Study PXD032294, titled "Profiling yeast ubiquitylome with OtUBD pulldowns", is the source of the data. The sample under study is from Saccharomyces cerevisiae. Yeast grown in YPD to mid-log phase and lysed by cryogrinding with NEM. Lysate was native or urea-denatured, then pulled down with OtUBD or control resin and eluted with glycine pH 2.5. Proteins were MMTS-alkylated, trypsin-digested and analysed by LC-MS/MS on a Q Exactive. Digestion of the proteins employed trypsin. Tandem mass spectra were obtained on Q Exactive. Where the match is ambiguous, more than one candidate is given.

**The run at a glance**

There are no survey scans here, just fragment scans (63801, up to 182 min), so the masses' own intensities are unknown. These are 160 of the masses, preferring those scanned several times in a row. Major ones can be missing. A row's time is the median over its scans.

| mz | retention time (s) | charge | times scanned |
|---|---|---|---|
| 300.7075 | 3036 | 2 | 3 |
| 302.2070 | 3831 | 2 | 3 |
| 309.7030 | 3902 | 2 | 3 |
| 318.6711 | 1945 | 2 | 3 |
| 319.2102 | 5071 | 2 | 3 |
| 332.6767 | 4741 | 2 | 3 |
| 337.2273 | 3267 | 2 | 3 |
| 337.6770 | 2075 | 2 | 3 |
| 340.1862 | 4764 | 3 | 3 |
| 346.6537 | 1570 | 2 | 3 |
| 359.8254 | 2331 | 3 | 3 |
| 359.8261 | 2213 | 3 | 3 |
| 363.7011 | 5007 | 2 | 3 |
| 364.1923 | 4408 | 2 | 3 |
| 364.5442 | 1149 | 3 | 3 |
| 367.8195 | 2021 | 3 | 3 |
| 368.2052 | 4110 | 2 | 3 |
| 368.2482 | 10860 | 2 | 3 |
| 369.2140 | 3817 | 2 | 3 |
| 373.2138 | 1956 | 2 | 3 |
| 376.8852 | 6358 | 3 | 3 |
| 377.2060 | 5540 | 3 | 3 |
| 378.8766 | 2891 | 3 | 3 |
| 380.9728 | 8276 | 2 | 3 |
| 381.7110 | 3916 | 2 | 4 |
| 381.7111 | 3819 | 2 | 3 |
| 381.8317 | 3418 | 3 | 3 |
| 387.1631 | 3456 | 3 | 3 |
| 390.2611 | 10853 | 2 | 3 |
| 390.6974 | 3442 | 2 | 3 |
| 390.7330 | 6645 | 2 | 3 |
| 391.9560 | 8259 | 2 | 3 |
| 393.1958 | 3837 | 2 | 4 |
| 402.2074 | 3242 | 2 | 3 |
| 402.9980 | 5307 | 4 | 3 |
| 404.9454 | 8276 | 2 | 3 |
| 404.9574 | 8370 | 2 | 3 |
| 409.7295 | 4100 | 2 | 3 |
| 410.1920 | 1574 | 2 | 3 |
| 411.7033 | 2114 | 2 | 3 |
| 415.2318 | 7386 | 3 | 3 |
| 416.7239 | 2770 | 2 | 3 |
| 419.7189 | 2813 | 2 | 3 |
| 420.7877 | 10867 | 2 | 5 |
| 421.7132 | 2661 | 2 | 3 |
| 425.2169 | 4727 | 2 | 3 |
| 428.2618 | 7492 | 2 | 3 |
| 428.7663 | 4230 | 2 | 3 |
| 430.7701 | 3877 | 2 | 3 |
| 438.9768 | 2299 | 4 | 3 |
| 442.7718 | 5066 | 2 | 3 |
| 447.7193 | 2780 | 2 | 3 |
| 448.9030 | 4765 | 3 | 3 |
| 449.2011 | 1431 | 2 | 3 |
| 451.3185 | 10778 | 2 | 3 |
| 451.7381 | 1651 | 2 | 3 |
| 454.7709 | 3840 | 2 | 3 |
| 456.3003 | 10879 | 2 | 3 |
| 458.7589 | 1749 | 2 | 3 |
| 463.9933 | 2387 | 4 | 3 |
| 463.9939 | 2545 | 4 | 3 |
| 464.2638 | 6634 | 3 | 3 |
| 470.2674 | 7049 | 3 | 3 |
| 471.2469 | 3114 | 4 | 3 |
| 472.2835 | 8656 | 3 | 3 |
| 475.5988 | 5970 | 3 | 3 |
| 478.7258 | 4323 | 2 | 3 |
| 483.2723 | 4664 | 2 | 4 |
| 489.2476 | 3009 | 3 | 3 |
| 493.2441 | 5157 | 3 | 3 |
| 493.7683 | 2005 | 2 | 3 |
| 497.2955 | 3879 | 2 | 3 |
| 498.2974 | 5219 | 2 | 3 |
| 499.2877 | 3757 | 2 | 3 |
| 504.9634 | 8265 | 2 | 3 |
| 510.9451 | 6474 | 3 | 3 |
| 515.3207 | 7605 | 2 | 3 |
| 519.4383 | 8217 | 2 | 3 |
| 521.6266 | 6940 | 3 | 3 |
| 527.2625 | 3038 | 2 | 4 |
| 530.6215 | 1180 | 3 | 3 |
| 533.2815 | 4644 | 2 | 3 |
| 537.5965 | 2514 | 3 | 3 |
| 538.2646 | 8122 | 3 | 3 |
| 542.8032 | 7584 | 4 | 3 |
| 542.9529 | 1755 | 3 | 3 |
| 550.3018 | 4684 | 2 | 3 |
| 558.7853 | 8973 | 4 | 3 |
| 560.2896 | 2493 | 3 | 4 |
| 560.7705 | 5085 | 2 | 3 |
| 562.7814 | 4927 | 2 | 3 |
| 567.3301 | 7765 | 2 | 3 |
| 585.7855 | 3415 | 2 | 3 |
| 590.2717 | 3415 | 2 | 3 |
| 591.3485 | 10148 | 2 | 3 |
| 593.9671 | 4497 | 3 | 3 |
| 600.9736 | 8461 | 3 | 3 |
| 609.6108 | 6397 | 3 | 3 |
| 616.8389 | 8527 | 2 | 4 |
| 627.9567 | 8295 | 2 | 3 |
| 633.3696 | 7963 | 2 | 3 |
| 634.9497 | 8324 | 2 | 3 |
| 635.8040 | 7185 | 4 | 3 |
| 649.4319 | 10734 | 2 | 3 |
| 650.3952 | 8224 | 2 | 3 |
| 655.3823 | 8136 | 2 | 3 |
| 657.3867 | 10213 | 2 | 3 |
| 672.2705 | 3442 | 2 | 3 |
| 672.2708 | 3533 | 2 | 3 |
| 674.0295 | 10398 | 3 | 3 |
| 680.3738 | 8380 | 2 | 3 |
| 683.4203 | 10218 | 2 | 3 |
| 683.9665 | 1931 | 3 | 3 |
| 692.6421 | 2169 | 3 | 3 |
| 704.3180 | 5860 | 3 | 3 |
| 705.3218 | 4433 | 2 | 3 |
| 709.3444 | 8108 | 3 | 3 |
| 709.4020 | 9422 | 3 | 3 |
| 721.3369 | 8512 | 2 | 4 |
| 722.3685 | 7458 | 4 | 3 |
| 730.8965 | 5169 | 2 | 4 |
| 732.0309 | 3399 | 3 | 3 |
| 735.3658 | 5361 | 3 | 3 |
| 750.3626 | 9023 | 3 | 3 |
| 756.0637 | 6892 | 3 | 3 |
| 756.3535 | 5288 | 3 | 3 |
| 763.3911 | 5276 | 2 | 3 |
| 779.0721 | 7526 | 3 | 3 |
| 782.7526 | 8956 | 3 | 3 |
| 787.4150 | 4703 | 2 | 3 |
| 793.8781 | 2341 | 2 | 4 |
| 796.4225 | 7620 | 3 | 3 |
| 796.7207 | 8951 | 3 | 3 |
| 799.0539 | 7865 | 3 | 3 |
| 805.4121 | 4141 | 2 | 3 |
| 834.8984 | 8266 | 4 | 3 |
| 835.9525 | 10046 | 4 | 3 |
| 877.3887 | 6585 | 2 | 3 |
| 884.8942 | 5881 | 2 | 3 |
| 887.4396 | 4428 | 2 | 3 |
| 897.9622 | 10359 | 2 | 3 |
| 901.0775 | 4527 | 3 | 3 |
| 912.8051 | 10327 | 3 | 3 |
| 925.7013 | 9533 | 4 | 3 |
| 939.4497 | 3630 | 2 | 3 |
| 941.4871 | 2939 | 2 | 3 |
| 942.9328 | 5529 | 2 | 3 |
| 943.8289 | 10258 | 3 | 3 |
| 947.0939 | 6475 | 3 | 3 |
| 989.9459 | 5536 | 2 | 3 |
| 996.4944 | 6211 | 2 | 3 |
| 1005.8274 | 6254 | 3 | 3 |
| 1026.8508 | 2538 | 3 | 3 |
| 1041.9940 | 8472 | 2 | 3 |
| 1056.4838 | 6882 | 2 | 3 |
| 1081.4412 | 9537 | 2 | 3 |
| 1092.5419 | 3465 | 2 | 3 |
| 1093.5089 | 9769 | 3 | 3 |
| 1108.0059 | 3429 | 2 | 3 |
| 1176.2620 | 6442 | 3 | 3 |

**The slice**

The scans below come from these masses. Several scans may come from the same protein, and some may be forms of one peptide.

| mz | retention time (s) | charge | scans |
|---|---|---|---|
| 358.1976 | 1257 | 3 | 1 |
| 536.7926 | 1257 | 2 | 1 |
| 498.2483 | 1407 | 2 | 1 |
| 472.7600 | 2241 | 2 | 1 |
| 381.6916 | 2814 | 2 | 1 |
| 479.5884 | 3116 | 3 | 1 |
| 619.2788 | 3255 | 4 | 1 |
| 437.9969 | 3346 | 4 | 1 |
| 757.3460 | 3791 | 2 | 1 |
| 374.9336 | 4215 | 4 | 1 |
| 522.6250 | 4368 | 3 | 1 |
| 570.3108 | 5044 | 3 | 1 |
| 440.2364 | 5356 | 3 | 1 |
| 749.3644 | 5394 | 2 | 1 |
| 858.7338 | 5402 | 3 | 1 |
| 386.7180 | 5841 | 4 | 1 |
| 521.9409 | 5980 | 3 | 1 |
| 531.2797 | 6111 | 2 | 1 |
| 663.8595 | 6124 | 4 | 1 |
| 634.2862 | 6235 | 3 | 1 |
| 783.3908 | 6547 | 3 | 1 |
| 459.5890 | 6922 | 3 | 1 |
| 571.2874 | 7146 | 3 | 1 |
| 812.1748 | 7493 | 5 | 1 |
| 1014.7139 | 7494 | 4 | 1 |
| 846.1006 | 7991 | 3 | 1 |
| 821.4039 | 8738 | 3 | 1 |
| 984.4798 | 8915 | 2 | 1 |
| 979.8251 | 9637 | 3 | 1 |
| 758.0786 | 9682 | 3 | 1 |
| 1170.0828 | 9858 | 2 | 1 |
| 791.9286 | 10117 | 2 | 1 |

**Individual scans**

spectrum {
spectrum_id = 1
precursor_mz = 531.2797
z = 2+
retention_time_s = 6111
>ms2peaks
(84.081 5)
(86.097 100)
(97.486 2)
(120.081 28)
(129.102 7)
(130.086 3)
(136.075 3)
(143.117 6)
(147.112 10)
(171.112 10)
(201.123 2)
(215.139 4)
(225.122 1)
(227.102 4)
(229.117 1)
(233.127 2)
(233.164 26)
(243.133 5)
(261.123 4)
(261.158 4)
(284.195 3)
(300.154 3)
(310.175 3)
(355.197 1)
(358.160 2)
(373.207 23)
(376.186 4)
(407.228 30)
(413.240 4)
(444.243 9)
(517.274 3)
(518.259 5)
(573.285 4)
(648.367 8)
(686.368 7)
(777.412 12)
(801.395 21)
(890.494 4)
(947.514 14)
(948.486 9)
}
Peptide candidates:
1) LFDLEAPEK, probability 99%
From: Axial budding pattern protein 2 (AXL2, P38928)
Fragment ions: 84.081 -> imm(K-NH3); 86.097 -> imm(L/I); 120.081 -> imm(F); 129.102 -> y1-H2O; 130.086 -> y1-NH3; 147.112 -> y1; 201.123 -> int DL-CO; 215.139 -> int LE-CO; 225.122 -> int LE-H2O; 227.102 -> int PE; 229.117 -> int DL; 233.164 -> a2; 243.133 -> int LE; 261.158 -> b2; 355.197 -> y3-H2O; 358.160 -> int DLE; 373.207 -> y3; 376.186 -> b3; 444.243 -> y4; 573.285 -> y5; 686.368 -> y6; 801.395 -> y7
Likely also present: LGLELQPYK, charge 2, m/z 530.81; its peaks: 171.112 -> b2; 284.195 -> b3; 310.175 -> y2; 407.228 -> y3; 413.240 -> b4; 648.367 -> y5; 777.412 -> y6; 890.494 -> y7; 947.514 -> y8

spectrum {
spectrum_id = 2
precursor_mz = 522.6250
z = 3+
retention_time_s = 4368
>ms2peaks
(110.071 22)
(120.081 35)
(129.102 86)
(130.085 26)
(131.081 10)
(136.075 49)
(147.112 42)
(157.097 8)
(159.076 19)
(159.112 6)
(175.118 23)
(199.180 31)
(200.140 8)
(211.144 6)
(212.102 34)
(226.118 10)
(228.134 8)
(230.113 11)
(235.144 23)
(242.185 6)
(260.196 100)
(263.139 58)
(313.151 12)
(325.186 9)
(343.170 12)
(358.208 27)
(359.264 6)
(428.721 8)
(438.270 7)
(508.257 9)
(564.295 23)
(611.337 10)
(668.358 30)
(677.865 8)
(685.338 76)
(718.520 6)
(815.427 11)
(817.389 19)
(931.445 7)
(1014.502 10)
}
Peptide candidates:
1) IPNILSNKPGQNNR picked at isotope +1, probability 90%
From: Exosome complex exonuclease RRP6 (RRP6, Q12149)
Fragment ions: 175.118 -> y1; 211.144 -> b2; 325.186 -> b3; 343.170 -> y6++; 438.270 -> b4; 564.295 -> y10++; 677.865 -> y12++; 685.338 -> y6; 1014.502 -> y9

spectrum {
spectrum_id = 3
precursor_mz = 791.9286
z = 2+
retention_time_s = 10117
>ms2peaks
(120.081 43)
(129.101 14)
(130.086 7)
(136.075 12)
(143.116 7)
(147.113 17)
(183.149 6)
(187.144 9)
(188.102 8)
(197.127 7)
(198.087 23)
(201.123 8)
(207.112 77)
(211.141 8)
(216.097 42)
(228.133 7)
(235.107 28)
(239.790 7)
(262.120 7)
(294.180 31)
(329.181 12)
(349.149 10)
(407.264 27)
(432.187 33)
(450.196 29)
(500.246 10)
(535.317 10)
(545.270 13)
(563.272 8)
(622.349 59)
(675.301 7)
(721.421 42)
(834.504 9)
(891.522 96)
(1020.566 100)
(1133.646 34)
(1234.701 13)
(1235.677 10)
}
Peptide candidates:
1) SFNTLEGLVSQIFK, probability 99%
From: Protein phosphatase 2C homolog 4 (PTC4, P38089)
Fragment ions: 120.081 -> imm(F); 129.101 -> y1-H2O; 130.086 -> y1-NH3; 147.113 -> y1; 188.102 -> int NT-CO; 198.087 -> int NT-H2O; 207.112 -> a2; 216.097 -> int NT; 235.107 -> b2; 262.120 -> int FN; 294.180 -> y2; 329.181 -> int NTL; 349.149 -> b3; 407.264 -> y3; 432.187 -> b4-H2O; 450.196 -> b4; 535.317 -> y4; 545.270 -> b5-H2O; 563.272 -> b5; 622.349 -> y5; 675.301 -> b6-NH3; 721.421 -> y6; 834.504 -> y7; 891.522 -> y8; 1020.566 -> y9; 1133.646 -> y10; 1234.701 -> y11

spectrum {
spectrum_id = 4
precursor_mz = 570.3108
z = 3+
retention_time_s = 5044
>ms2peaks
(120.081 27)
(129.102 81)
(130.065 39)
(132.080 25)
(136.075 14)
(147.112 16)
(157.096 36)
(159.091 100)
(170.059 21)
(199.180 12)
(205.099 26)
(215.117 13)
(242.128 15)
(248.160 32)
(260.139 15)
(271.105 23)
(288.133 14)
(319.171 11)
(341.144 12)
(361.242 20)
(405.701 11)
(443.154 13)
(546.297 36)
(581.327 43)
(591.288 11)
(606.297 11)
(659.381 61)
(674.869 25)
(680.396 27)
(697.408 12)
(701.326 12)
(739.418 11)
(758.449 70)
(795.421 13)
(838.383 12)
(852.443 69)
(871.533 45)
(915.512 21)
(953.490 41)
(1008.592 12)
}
Peptide candidates:
1) TMKPDQHLVINISGR, probability 99%
From: Tryptophan synthase (TRP5, P00931)
Fragment ions: 205.099 -> a2; 319.171 -> y3; 341.144 -> int PDQ; 546.297 -> y5; 591.288 -> int PDQHL; 659.381 -> y6; 674.869 -> y12++; 701.326 -> b6; 758.449 -> y7; 838.383 -> b7; 871.533 -> y8; 1008.592 -> y9

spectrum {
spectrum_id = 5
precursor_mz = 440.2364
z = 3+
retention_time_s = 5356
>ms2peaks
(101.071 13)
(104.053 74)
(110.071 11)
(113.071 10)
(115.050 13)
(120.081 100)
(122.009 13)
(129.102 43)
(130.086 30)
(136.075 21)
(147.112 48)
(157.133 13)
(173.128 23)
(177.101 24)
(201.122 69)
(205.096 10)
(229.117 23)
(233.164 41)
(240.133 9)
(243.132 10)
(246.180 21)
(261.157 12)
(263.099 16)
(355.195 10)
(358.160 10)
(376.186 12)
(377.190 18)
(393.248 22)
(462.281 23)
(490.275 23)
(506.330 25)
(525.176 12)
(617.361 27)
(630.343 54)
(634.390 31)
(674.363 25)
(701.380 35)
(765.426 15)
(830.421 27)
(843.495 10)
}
Relative to scan 1, the neutral mass is about 257.14 Da heavier. Shared peaks include scan 1's b2, b3 and y1. Shifted by that mass: that scan's y3 to 630.343 (y5 here), y4 to 701.380 (y6 here), y5 to 830.421 (y7 here).
Peptide candidates:
1) LFDLEAPEKEK, probability 99%
From: Axial budding pattern protein 2 (AXL2, P38928)
Fragment ions: 120.081 -> imm(F); 129.102 -> y1-H2O; 130.086 -> y1-NH3; 147.112 -> y1; 233.164 -> a2; 261.157 -> b2; 355.195 -> int PEK; 358.160 -> int DLE; 376.186 -> b3; 630.343 -> y5; 701.380 -> y6; 830.421 -> y7

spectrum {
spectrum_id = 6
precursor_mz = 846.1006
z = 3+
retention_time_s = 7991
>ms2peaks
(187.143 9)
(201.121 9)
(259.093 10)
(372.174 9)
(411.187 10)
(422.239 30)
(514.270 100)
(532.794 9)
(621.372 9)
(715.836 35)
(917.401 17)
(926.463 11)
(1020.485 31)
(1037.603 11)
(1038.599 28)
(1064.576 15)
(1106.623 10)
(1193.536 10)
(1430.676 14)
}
Peptide candidates:
1) EELLAKPPVQPPESPFFDPQNR picked at isotope +1, probability 90%
From: Axial budding pattern protein 2 (AXL2, P38928)
Fragment ions: 259.093 -> b2; 372.174 -> b3; 411.187 -> int PPES; 422.239 -> int PPVQ; 514.270 -> y4; 715.836 -> y12++; 926.463 -> y16++; 1020.485 -> y8; 1430.676 -> y12

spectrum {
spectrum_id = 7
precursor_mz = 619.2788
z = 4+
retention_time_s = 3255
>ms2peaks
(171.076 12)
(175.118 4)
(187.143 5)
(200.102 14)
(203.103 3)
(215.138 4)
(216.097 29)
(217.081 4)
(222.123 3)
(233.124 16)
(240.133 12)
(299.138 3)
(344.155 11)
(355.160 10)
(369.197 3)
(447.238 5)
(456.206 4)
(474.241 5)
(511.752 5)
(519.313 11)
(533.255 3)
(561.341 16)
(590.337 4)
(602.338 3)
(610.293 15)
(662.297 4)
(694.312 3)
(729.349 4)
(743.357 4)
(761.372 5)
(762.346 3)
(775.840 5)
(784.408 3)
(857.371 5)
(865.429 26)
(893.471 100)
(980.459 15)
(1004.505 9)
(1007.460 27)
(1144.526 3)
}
Peptide candidates:
1) SKTESEVYYENHPQSYYHGR, probability 90%
From: MAP-homologous protein 1 (MHP1, P43638)
Fragment ions: 175.118 -> y1; 369.197 -> y3; 533.255 -> b5; 662.297 -> b6; 694.312 -> y11++; 743.357 -> b7-H2O; 761.372 -> b7; 775.840 -> y12++; 857.371 -> y13++; 1007.460 -> y8; 1144.526 -> y9
Likely also present: SGAQPNYSATLK, charge 2, m/z 618.81; its peaks: 216.097 -> b3; 344.155 -> b4; 519.313 -> y5; 893.471 -> y8

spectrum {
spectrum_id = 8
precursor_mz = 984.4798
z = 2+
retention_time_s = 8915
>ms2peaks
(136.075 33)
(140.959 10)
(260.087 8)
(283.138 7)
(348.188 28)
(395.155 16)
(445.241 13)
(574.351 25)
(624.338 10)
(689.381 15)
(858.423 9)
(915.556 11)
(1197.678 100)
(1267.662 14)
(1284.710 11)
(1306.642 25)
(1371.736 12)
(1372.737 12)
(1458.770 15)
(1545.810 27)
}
Peptide candidates:
1) DSGYSSSSPGQLLDILNSK, probability 99%
From: mRNA-decapping enzyme subunit 2 (DCP2, A6ZRW5)
Fragment ions: 136.075 -> imm(Y); 260.087 -> b3; 283.138 -> int PGQ; 348.188 -> y3; 395.155 -> int SGYS; 574.351 -> y5; 689.381 -> y6; 915.556 -> y8; 1197.678 -> y11; 1284.710 -> y12; 1371.736 -> y13; 1372.737 -> y13 iso1; 1458.770 -> y14; 1545.810 -> y15

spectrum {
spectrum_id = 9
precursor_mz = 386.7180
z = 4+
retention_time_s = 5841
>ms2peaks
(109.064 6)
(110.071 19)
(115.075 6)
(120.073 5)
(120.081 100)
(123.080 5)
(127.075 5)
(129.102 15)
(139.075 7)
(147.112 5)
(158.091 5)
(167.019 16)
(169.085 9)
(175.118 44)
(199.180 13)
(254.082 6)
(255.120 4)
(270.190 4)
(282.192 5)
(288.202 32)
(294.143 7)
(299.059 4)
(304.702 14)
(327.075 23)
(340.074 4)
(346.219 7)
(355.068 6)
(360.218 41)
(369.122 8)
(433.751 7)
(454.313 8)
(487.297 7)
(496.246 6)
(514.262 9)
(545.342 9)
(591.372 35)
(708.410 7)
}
Peptide candidates:
1) RILAHQFFNELR, probability 99%
From: Protein kinase MCK1 (MCK1, P21965)
Fragment ions: 110.071 -> imm(H); 120.081 -> imm(F); 158.091 -> y1-NH3; 175.118 -> y1; 270.190 -> b2; 288.202 -> y2; 360.218 -> b6++; 433.751 -> b7++; 454.313 -> b4; 514.262 -> y4-NH3; 591.372 -> b5

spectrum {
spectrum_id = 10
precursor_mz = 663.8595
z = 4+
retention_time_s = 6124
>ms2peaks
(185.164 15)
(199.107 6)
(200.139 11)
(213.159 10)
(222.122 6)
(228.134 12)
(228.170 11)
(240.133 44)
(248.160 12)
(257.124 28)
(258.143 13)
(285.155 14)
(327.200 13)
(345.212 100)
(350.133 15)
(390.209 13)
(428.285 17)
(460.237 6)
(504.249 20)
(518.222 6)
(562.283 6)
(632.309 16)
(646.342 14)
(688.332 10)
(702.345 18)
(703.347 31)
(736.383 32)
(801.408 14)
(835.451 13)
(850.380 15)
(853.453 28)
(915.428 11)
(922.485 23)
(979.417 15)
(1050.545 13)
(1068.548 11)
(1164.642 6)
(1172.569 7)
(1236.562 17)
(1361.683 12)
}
Peptide candidates:
1) EKYDAIVKPTTDKLQSVYIDPTK, probability 90%
From: Protein PET10 (PET10, P36139)
Fragment ions: 185.164 -> int IV-CO; 199.107 -> int PT; 213.159 -> int IV; 228.170 -> int VK; 240.133 -> b2-H2O; 248.160 -> y2; 258.143 -> b2; 327.200 -> y3-H2O; 345.212 -> y3; 350.133 -> int YDA; 460.237 -> y4; 518.222 -> b4-H2O; 702.345 -> b6-H2O; 736.383 -> y6; 801.408 -> b7-H2O; 835.451 -> y7; 853.453 -> y15++; 922.485 -> y8; 1050.545 -> y9; 1361.683 -> b12

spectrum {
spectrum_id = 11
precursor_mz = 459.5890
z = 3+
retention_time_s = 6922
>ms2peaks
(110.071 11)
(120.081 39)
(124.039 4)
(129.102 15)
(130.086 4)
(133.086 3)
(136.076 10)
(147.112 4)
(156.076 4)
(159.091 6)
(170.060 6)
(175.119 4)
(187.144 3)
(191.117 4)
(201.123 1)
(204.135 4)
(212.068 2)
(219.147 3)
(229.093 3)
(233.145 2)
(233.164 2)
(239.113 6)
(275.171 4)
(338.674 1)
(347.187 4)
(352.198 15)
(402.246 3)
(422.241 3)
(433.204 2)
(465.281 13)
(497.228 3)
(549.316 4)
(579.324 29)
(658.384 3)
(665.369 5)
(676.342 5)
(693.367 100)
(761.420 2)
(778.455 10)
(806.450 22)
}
Peptide candidates:
1) VGSKDIDLFNLR, probability 90%
From: Putative zinc metalloproteinase YIL108W (YIL108W, P40483)
Fragment ions: 120.081 -> imm(F); 129.102 -> a2; 175.119 -> y1; 402.246 -> y3; 549.316 -> y4

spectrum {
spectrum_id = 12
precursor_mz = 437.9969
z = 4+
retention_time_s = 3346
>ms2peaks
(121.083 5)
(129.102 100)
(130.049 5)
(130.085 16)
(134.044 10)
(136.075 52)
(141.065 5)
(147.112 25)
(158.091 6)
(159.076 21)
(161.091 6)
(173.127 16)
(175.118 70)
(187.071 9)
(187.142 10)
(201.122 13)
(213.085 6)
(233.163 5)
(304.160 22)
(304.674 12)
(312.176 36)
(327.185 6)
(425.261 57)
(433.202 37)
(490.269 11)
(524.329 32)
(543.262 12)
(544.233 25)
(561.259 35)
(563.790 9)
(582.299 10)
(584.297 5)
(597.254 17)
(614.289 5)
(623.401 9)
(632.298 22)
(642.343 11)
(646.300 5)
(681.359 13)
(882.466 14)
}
Peptide candidates:
1) KGEVEVKPN[Deamidated]GSVVIHR, probability 90%
From: MAP-homologous protein 1 (MHP1, P43638)
Fragment ions: 158.091 -> y1-NH3; 175.118 -> y1; 312.176 -> y2; 327.185 -> y9+++; 425.261 -> y3; 490.269 -> y9++; 524.329 -> y4; 563.790 -> b11++; 623.401 -> y5; 642.343 -> b6; 882.466 -> y8

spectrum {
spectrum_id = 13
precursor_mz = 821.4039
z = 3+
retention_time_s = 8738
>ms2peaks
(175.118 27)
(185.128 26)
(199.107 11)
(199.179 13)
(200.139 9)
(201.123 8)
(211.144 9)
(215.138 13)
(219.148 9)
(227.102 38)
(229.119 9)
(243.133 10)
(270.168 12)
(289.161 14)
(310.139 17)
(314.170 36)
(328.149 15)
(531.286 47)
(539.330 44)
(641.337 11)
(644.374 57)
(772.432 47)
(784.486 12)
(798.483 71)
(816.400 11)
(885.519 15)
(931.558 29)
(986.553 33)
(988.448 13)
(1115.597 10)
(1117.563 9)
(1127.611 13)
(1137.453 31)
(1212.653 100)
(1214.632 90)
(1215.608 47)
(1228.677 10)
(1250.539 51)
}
Peptide candidates:
1) VYQHLAM[Oxidation]EC[Methylthio]LPETLQIEINR, probability 99%
From: Protein kinase MCK1 (MCK1, P21965)
Fragment ions: 175.118 -> y1; 185.128 -> int LA; 199.107 -> int PE-CO; 211.144 -> int LP; 215.138 -> int TL; 227.102 -> int PE; 243.133 -> int IE; 289.161 -> y2; 310.139 -> int PET-H2O; 328.149 -> int PET; 531.286 -> y4; 641.337 -> b5; 644.374 -> y5; 772.432 -> y6; 885.519 -> y7; 986.553 -> y8; 988.448 -> b8; 1115.597 -> y9; 1137.453 -> b9; 1212.653 -> y10; 1250.539 -> b10

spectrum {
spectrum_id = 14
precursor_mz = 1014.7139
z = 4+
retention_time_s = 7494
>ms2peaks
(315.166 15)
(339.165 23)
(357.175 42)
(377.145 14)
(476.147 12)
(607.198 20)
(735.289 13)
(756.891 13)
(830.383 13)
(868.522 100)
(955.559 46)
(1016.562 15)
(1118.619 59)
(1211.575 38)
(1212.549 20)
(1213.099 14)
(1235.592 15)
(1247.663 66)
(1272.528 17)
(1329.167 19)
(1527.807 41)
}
Peptide candidates:
1) LVDDDENNPSHYPHPYEYEIDHQEYSPEILQIR picked at isotope +1, probability 40%
2) LVDDDEN[Deamidated]NPSHYPHPYEYEIDHQEYSPEILQIR, probability 10%
3) LVDDDENN[Deamidated]PSHYPHPYEYEIDHQEYSPEILQIR, probability 10%
The 1 Da shift has two readings: isotope or deamidation.
From: Exosome complex exonuclease RRP6 (RRP6, Q12149), if the peptide is right
Fragment ions, taking the likeliest candidate: 756.891 -> y12++; 868.522 -> y7; 955.559 -> y8; 1118.619 -> y9; 1211.575 -> y19++; 1247.663 -> y10

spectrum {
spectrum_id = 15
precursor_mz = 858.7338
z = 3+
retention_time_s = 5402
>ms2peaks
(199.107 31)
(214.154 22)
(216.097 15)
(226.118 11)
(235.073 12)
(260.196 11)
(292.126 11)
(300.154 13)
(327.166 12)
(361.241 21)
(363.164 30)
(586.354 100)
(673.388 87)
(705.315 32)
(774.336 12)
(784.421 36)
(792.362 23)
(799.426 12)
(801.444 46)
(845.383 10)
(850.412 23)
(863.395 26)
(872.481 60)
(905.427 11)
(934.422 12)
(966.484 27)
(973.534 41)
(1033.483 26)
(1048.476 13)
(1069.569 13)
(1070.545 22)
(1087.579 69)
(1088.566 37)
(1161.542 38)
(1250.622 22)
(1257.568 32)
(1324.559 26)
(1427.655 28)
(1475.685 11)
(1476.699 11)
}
Peptide candidates:
1) TPTPTYMAANM[Oxidation]EYNTAQSPQTLK, probability 99%
From: Guanine nucleotide-binding protein subunit beta (STE4, P18851)
Fragment ions: 199.107 -> b2; 216.097 -> int NT; 226.118 -> int PQ; 260.196 -> y2; 300.154 -> b3; 327.166 -> int PQT; 361.241 -> y3; 586.354 -> y5; 673.388 -> y6; 774.336 -> b7-H2O; 784.421 -> y7-NH3; 792.362 -> b7; 801.444 -> y7; 845.383 -> b8-H2O; 863.395 -> b8; 872.481 -> y8; 934.422 -> b9; 973.534 -> y9; 1048.476 -> b10; 1069.569 -> y10-H2O; 1070.545 -> y10-NH3; 1087.579 -> y10; 1250.622 -> y11; 1324.559 -> b12
Likely also present: QISNLQQSISDAEQR, charge 2, m/z 858.93; its peaks: 705.315 -> y6; 905.427 -> y8; 1033.483 -> y9; 1161.542 -> y10

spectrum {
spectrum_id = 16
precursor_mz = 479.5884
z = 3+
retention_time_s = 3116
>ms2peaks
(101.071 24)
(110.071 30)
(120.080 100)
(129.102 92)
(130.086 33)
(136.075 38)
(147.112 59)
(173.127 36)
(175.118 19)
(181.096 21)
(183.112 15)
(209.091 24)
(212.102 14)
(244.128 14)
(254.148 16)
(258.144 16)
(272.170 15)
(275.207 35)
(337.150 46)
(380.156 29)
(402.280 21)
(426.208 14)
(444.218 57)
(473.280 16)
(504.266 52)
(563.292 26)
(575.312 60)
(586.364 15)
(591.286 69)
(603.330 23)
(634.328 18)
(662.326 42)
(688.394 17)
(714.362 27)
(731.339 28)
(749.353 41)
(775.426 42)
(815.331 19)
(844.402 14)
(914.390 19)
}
Peptide candidates:
1) RGETFASLANDKK, probability 99%
From: mRNA-decapping enzyme subunit 2 (DCP2, A6ZRW5)
Fragment ions: 120.080 -> imm(F); 129.102 -> y1-H2O; 130.086 -> y1-NH3; 147.112 -> y1; 244.128 -> y4-NH3++; 275.207 -> y2; 426.208 -> b4-H2O; 444.218 -> b4; 563.292 -> a5; 575.312 -> y5; 591.286 -> b5; 634.328 -> a6; 662.326 -> b6; 688.394 -> y6; 731.339 -> b7-H2O; 749.353 -> b7; 775.426 -> y7

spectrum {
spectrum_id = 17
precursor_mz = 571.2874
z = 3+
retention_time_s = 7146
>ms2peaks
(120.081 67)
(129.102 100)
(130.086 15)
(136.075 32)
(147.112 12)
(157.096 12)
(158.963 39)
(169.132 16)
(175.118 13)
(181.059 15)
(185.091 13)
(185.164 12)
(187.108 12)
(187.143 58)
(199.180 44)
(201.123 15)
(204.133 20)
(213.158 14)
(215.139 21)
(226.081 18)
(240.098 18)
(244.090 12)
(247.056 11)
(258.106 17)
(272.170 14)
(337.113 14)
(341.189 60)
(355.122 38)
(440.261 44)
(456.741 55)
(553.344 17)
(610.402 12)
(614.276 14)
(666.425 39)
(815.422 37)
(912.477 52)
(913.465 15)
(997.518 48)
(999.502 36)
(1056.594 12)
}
Peptide candidates:
1) ENEQIVSPC[Methylthio]LIVHGK, probability 99%
From: Putative zinc metalloproteinase YIL108W (YIL108W, P40483)
Fragment ions: 129.102 -> y1-H2O; 130.086 -> y1-NH3; 147.112 -> y1; 157.096 -> int SP-CO; 185.091 -> int SP; 185.164 -> int IV-CO; 187.108 -> y2-NH3; 204.133 -> y2; 213.158 -> int IV; 226.081 -> b2-H2O; 240.098 -> int EQ-H2O; 244.090 -> b2; 247.056 -> int PC[Methylthio]; 258.106 -> int EQ; 341.189 -> y3; 355.122 -> b3-H2O; 440.261 -> y4; 456.741 -> y8++; 553.344 -> y5; 614.276 -> b5; 666.425 -> y6; 815.422 -> y7; 912.477 -> y8; 999.502 -> y9

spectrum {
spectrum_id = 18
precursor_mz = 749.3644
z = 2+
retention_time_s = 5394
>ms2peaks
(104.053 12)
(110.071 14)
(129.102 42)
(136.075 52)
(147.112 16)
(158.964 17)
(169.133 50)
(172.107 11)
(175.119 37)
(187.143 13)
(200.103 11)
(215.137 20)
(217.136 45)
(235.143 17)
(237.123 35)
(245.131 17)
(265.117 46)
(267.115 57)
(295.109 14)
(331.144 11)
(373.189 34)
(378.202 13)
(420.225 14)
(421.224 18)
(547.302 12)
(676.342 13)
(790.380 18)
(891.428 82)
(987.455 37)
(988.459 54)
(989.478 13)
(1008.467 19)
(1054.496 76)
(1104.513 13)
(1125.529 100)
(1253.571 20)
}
Peptide candidates:
1) LMQAYTNEQMLR, probability 99%
From: Putative zinc metalloproteinase YIL108W (YIL108W, P40483)
Fragment ions: 104.053 -> imm(M); 136.075 -> imm(Y); 172.107 -> int QA-CO; 175.119 -> y1; 200.103 -> int QA; 217.136 -> a2; 237.123 -> int YT-CO; 245.131 -> b2; 265.117 -> int YT; 331.144 -> int MQA; 373.189 -> b3; 547.302 -> y4; 676.342 -> y5; 790.380 -> y6; 891.428 -> y7; 1054.496 -> y8; 1125.529 -> y9

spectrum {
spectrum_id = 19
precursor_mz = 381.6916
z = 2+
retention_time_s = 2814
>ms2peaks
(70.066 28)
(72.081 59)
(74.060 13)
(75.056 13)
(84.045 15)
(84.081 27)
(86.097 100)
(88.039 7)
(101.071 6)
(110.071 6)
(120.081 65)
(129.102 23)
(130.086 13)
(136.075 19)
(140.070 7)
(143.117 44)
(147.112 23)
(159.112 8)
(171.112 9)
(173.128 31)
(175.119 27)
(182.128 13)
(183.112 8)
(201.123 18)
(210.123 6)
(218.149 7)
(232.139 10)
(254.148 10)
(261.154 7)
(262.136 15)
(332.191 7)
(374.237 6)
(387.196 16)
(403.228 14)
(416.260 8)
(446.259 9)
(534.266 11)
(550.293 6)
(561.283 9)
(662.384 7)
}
Peptide candidates:
1) [Gln->pyro-Glu]-QTFANAK, probability 99%
From: Tryptophan synthase (TRP5, P00931)
Fragment ions: 74.060 -> imm(T); 84.045 -> a1; 84.081 -> imm(K-NH3); 101.071 -> imm(Q); 120.081 -> imm(F); 129.102 -> y1-H2O; 130.086 -> y1-NH3; 147.112 -> y1; 201.123 -> y2-NH3; 218.149 -> y2; 332.191 -> y3; 403.228 -> y4; 550.293 -> y5

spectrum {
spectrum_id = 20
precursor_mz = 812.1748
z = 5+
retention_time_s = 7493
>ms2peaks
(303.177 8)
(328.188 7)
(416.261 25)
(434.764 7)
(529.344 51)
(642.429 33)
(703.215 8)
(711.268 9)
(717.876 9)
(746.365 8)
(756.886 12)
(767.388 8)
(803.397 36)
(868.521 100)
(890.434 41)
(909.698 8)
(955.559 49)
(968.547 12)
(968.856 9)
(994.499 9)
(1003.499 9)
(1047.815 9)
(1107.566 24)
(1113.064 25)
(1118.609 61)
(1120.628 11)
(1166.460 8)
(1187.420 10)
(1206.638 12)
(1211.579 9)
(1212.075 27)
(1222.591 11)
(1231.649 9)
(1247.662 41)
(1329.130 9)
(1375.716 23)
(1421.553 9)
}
Peptide candidates:
1) LVDDDENNPSHYPHPYEYEIDHQEYSPEILQIR picked at isotope +2, probability 85%
From: Exosome complex exonuclease RRP6 (RRP6, Q12149)
Fragment ions: 328.188 -> b3; 416.261 -> y3; 434.764 -> y7++; 529.344 -> y4; 642.429 -> y5; 756.886 -> y12++; 868.521 -> y7; 955.559 -> y8; 1118.609 -> y9; 1211.579 -> y19++; 1212.075 -> y19++ iso1; 1247.662 -> y10; 1375.716 -> y11

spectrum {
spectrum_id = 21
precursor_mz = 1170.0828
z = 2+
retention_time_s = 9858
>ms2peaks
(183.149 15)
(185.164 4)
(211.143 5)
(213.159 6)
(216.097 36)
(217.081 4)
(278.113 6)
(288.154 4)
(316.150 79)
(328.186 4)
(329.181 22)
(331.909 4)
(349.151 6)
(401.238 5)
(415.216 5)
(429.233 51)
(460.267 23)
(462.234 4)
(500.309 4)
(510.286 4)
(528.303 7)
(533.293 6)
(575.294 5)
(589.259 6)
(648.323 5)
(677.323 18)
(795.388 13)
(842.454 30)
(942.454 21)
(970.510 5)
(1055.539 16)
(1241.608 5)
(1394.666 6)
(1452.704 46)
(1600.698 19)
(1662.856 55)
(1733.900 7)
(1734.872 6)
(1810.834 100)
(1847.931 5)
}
Peptide candidates:
1) SQLYNAPLPNWLFFDSGELK, probability 90%
From: Axial budding pattern protein 2 (AXL2, P38928)
Fragment ions: 183.149 -> int PL-CO; 211.143 -> int PL; 216.097 -> b2; 278.113 -> int YN; 329.181 -> b3; 349.151 -> int YNA; 429.233 -> y4-NH3; 462.234 -> int LYNA; 533.293 -> y5; 589.259 -> b5-NH3; 648.323 -> y6; 677.323 -> b6; 795.388 -> y7; 942.454 -> y8; 1055.539 -> y9; 1241.608 -> y10; 1452.704 -> y12; 1662.856 -> y14; 1733.900 -> y15; 1847.931 -> y16

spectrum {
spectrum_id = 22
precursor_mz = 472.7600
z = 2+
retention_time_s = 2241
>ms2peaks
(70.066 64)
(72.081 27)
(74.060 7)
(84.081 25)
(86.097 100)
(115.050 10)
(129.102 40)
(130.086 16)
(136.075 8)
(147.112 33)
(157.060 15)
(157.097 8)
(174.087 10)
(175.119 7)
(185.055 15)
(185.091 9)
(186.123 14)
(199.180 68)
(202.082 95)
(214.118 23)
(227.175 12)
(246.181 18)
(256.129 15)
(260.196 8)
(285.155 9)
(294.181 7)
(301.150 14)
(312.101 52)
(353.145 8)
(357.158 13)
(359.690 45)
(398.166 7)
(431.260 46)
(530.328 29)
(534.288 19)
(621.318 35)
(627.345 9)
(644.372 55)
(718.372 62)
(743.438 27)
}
Peptide candidates:
1) SNVNVGQVK, probability 99%
From: Axial budding pattern protein 2 (AXL2, P38928)
Fragment ions: 72.081 -> imm(V); 84.081 -> imm(K-NH3); 129.102 -> y1-H2O; 130.086 -> y1-NH3; 147.112 -> y1; 174.087 -> a2; 185.055 -> b2-NH3; 202.082 -> b2; 246.181 -> y2; 285.155 -> int VGQ; 301.150 -> b3; 398.166 -> b4-NH3; 431.260 -> y4; 530.328 -> y5; 627.345 -> y6-NH3; 644.372 -> y6; 743.438 -> y7

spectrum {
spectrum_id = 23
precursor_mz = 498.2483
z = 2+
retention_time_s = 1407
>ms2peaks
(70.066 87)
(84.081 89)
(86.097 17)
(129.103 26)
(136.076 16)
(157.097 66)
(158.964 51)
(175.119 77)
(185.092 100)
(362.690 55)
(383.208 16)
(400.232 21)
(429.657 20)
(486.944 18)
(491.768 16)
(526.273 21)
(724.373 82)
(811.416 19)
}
Peptide candidates:
1) SPSPTHVDR, probability 99%
From: MAP-homologous protein 1 (MHP1, P43638)
Fragment ions: 70.066 -> imm(P); 157.097 -> a2; 175.119 -> y1; 185.092 -> b2; 362.690 -> y6++; 526.273 -> y4; 724.373 -> y6

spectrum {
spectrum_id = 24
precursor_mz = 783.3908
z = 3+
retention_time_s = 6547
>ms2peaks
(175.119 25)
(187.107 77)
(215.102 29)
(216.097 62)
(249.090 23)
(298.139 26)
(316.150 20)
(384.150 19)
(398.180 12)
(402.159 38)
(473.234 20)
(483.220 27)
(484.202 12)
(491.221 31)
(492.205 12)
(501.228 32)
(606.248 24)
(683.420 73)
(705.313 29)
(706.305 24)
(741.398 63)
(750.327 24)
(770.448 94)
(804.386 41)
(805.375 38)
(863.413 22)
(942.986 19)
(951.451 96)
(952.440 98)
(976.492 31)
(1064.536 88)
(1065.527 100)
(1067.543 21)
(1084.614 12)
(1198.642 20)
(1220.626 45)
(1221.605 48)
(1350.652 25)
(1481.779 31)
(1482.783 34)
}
Peptide candidates:
1) DVTM[Oxidation]SSLDPWNSNISPSPVRK picked at isotope +2, probability 90%
From: Axial budding pattern protein 2 (AXL2, P38928)
Fragment ions: 187.107 -> a2; 215.102 -> b2; 298.139 -> b3-H2O; 316.150 -> b3; 398.180 -> int PWN; 683.420 -> y6; 741.398 -> y13++; 750.327 -> b7; 770.448 -> y7; 1084.614 -> y10; 1198.642 -> y11; 1481.779 -> y13; 1482.783 -> y13 iso1

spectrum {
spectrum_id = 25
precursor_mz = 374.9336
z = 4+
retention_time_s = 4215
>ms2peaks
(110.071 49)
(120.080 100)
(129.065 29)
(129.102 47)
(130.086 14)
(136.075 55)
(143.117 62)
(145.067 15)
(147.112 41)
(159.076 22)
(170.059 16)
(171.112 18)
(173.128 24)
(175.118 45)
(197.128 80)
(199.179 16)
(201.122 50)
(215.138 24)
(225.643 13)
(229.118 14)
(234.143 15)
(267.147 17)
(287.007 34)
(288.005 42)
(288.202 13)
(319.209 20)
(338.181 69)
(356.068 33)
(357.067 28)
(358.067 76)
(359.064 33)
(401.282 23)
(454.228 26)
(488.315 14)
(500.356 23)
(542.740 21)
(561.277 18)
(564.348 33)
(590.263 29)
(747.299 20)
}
Peptide candidates:
1) EIAVDLEHHDYR, probability 90%
From: Exosome complex exonuclease RRP6 (RRP6, Q12149)
Fragment ions: 110.071 -> imm(H); 136.075 -> imm(Y); 175.118 -> y1; 215.138 -> a2; 338.181 -> y2; 454.228 -> b8++; 542.740 -> y8++; 590.263 -> y4

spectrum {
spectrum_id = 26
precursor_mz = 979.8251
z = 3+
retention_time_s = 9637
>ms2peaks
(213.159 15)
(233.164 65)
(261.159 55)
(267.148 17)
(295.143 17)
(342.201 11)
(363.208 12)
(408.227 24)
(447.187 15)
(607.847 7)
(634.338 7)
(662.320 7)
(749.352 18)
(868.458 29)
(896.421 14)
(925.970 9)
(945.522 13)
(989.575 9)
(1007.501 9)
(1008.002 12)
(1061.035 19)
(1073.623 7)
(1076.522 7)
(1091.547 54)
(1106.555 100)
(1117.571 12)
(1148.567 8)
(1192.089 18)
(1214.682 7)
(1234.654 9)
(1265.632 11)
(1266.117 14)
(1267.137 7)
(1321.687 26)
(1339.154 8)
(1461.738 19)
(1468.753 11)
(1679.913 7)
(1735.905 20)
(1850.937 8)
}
Peptide candidates:
1) FIFFSNPAYDGPLFSKPLFSGSSQQR, probability 99%
From: Protein kinase MCK1 (MCK1, P21965)
Fragment ions: 233.164 -> a2; 261.159 -> b2; 267.148 -> int FF-CO; 295.143 -> int FF; 408.227 -> b3; 447.187 -> int PAYD; 662.320 -> y6; 749.352 -> y7; 868.458 -> y16++; 896.421 -> y8; 925.970 -> y17++; 1007.501 -> y18++; 1008.002 -> y18++ iso1; 1091.547 -> y20++; 1106.555 -> y10; 1148.567 -> y21++; 1192.089 -> y22++; 1234.654 -> y11; 1321.687 -> y12; 1339.154 -> y24++; 1468.753 -> y13; 1735.905 -> y16; 1850.937 -> y17

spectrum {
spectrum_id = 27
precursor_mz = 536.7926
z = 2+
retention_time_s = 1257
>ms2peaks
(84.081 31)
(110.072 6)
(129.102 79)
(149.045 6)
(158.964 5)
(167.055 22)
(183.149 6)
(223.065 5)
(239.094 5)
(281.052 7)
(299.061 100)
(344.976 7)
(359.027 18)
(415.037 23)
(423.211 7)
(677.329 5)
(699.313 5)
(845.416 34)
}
Peptide candidates:
1) KVPAHTEYK, probability 90%
From: Protein kinase MCK1 (MCK1, P21965)
Fragment ions: 84.081 -> imm(K-NH3); 110.072 -> imm(H); 129.102 -> y1-H2O; 423.211 -> y7++; 677.329 -> y5; 845.416 -> y7

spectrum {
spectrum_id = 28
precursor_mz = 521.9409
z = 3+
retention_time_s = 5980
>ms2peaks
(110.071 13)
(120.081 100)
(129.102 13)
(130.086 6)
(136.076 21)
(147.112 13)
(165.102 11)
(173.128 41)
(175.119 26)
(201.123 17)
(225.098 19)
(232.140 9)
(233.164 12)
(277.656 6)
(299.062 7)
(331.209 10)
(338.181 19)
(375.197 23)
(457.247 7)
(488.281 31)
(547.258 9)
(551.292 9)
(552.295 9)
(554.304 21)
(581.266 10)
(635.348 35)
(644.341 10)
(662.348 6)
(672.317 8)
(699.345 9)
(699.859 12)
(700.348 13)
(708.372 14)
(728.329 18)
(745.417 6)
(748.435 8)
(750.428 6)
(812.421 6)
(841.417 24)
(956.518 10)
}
Peptide candidates: not identified

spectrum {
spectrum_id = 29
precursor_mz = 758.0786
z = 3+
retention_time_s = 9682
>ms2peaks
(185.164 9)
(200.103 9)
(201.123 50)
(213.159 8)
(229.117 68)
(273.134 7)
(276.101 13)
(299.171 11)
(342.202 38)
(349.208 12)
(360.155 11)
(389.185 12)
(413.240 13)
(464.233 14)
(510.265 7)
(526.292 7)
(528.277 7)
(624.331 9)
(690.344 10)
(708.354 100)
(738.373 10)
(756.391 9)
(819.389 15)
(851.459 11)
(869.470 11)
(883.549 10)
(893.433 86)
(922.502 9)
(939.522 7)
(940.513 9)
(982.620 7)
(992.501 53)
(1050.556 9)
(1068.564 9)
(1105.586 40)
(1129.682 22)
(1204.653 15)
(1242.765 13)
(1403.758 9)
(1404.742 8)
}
Peptide candidates:
1) DLLAGTAGGIAQVLVGQPFDTTK, probability 99%
From: Mitochondrial glycine transporter YMC1 (YMC1, P32331)
Fragment ions: 185.164 -> int VL-CO; 200.103 -> int AQ; 201.123 -> a2; 213.159 -> int VL; 229.117 -> b2; 299.171 -> int AQV; 342.202 -> b3; 349.208 -> y3; 360.155 -> int PFD; 413.240 -> b4; 464.233 -> y4; 624.331 -> b7-H2O; 690.344 -> y6-H2O; 708.354 -> y6; 738.373 -> b9-H2O; 756.391 -> b9; 819.389 -> y7-NH3; 851.459 -> y17++; 869.470 -> b10; 893.433 -> y8; 922.502 -> b11-H2O; 940.513 -> b11; 992.501 -> y9; 1050.556 -> b12-H2O; 1068.564 -> b12; 1105.586 -> y10; 1204.653 -> y11; 1403.758 -> y13

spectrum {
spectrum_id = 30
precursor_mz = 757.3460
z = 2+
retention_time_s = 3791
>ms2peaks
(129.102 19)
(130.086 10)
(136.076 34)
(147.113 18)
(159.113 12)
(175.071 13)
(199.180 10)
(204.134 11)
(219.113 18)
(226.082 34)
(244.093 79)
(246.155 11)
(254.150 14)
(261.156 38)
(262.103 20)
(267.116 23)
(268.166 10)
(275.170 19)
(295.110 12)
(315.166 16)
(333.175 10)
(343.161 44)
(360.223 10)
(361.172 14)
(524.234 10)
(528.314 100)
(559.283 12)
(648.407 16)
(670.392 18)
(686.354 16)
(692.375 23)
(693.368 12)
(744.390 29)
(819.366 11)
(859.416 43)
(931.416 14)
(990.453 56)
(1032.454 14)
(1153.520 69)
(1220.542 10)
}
Peptide candidates:
1) SSSVYMDSEPAVNK, probability 99%
From: Axial budding pattern protein 2 (AXL2, P38928)
Fragment ions: 129.102 -> y1-H2O; 130.086 -> y1-NH3; 136.076 -> imm(Y); 147.113 -> y1; 175.071 -> b2; 244.093 -> b3-H2O; 261.156 -> y2; 262.103 -> b3; 267.116 -> int YM-CO; 268.166 -> int PAV; 295.110 -> int YM; 333.175 -> a4; 343.161 -> b4-H2O; 360.223 -> y3; 361.172 -> b4; 524.234 -> b5; 528.314 -> y5; 744.390 -> y7; 859.416 -> y8; 990.453 -> y9; 1153.520 -> y10

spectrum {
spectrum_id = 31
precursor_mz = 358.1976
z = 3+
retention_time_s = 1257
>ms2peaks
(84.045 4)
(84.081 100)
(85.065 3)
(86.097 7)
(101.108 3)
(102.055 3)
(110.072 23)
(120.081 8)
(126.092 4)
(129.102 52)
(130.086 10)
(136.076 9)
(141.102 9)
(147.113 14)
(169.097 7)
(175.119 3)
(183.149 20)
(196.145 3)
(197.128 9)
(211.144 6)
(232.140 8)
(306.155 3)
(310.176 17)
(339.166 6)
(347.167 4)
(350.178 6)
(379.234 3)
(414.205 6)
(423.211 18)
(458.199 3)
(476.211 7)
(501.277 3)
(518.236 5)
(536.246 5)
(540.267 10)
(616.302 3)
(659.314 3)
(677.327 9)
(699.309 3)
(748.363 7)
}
Peptide candidates:
1) KVPAHTEYK, probability 99%
From: Protein kinase MCK1 (MCK1, P21965)
Fragment ions: 84.045 -> imm(E-H2O); 84.081 -> imm(K-NH3); 101.108 -> a1; 102.055 -> imm(E); 110.072 -> imm(H); 129.102 -> y1-H2O; 130.086 -> y1-NH3; 136.076 -> imm(Y); 147.113 -> y1; 211.144 -> b2-NH3; 306.155 -> int PAH; 310.176 -> y2; 339.166 -> y5++; 379.234 -> b4-NH3; 414.205 -> y7-H2O++; 423.211 -> y7++; 536.246 -> int PAHTE; 540.267 -> y4; 659.314 -> y5-H2O; 677.327 -> y5; 699.309 -> int PAHTEY; 748.363 -> y6

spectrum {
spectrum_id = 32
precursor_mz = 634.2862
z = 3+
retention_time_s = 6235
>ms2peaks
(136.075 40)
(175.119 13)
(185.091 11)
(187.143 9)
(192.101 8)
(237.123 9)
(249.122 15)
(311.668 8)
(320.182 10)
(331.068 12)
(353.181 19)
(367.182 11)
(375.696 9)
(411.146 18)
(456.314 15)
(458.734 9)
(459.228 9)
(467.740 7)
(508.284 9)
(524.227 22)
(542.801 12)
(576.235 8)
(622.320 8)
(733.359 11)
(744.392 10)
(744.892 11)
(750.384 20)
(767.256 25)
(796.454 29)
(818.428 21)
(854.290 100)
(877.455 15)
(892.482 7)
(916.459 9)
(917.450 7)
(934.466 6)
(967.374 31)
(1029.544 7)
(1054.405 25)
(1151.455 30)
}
Peptide candidates:
1) KLEHNQPSISY[Phospho]IC[Methylthio]SR, probability 99%
From: Protein kinase MCK1 (MCK1, P21965)
Fragment ions: 136.075 -> imm(Y); 175.119 -> y1; 185.091 -> int PS; 311.668 -> b5++; 331.068 -> int SY[Phospho]; 367.182 -> b6-NH3++; 375.696 -> b6++; 411.146 -> y3; 458.734 -> b8-H2O++; 459.228 -> b8-NH3++; 467.740 -> b8++; 508.284 -> b4; 524.227 -> y4; 576.235 -> y9++; 622.320 -> b5; 733.359 -> b6-NH3; 750.384 -> b6; 767.256 -> y5; 854.290 -> y6; 916.459 -> b8-H2O; 917.450 -> b8-NH3; 934.466 -> b8; 967.374 -> y7; 1029.544 -> b9-H2O; 1054.405 -> y8; 1151.455 -> y9

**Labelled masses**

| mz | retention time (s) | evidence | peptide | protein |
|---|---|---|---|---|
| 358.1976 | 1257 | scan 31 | KVPAHTEYK | MCK1 |
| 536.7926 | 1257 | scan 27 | KVPAHTEYK | MCK1 |
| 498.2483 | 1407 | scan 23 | SPSPTHVDR | MHP1 |
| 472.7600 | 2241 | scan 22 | SNVNVGQVK | AXL2 |
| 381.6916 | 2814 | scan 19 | [Gln->pyro-Glu]-QTFANAK | TRP5 |
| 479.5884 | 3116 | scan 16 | RGETFASLANDKK | DCP2 |
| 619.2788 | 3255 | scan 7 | SKTESEVYYENHPQSYYHGR | MHP1 |
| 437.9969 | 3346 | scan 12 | KGEVEVKPN[Deamidated]GSVVIHR | MHP1 |
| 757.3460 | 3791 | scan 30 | SSSVYMDSEPAVNK | AXL2 |
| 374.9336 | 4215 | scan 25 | EIAVDLEHHDYR | RRP6 |
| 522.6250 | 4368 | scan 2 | IPNILSNKPGQNNR picked at isotope +1 | RRP6 |
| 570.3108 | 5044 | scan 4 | TMKPDQHLVINISGR | TRP5 |
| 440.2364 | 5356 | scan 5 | LFDLEAPEKEK | AXL2 |
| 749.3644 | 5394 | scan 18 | LMQAYTNEQMLR | YIL108W |
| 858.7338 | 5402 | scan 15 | TPTPTYMAANM[Oxidation]EYNTAQSPQTLK | STE4 |
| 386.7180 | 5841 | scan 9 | RILAHQFFNELR | MCK1 |
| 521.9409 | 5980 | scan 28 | unassigned | - |
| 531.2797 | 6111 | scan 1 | LFDLEAPEK | AXL2 |
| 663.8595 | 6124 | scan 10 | EKYDAIVKPTTDKLQSVYIDPTK | PET10 |
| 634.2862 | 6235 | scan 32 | KLEHNQPSISY[Phospho]IC[Methylthio]SR | MCK1 |
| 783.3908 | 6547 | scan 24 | DVTM[Oxidation]SSLDPWNSNISPSPVRK picked at isotope +2 | AXL2 |
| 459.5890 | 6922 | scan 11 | VGSKDIDLFNLR | YIL108W |
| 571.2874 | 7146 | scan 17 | ENEQIVSPC[Methylthio]LIVHGK | YIL108W |
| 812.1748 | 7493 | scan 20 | LVDDDENNPSHYPHPYEYEIDHQEYSPEILQIR picked at isotope +2 | RRP6 |
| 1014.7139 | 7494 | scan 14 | LVDDDENNPSHYPHPYEYEIDHQEYSPEILQIR picked at isotope +1 (only a guess) | RRP6, if the peptide is right |
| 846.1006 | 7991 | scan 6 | EELLAKPPVQPPESPFFDPQNR picked at isotope +1 | AXL2 |
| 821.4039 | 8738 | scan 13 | VYQHLAM[Oxidation]EC[Methylthio]LPETLQIEINR | MCK1 |
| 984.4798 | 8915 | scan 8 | DSGYSSSSPGQLLDILNSK | DCP2 |
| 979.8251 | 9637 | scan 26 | FIFFSNPAYDGPLFSKPLFSGSSQQR | MCK1 |
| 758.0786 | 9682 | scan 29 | DLLAGTAGGIAQVLVGQPFDTTK | YMC1 |
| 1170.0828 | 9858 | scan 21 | SQLYNAPLPNWLFFDSGELK | AXL2 |
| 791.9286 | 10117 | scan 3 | SFNTLEGLVSQIFK | PTC4 |

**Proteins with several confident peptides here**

- Scans 1, 5, 6, 21, 22, 24 and 30: 7 peptides of Axial budding pattern protein 2 (AXL2, P38928). These scans cover residues 184-203, 629-664, 694-704, 709-729 and 805-813 of its 823 residues.
- Scans 2, 20 and 25: 3 peptides of Exosome complex exonuclease RRP6 (RRP6, Q12149). These scans cover residues 168-200, 234-245 and 684-697 of its 733 residues. Scan 14 may belong here too.
- Scans 4 and 19: 2 peptides of Tryptophan synthase (TRP5, P00931). These scans cover residues 7-13 and 662-676 of its 707 residues.
- Scans 7, 12 and 23: 3 peptides of MAP-homologous protein 1 (MHP1, P43638). These scans cover residues 174-182, 220-239 and 471-486 of its 1398 residues.
- Scans 8 and 16: 2 peptides of mRNA-decapping enzyme subunit 2 (DCP2, A6ZRW5). These scans cover residues 432-450 and 707-719 of its 970 residues.
- Scans 9, 13, 26, 27, 31 and 32: 5 peptides of Protein kinase MCK1 (MCK1, P21965). These scans cover residues 69-77, 109-128, 189-203, 263-288 and 320-331 of its 375 residues.
- Scans 11, 17 and 18: 3 peptides of Putative zinc metalloproteinase YIL108W (YIL108W, P40483). These scans cover residues 2-28 and 137-148 of its 696 residues.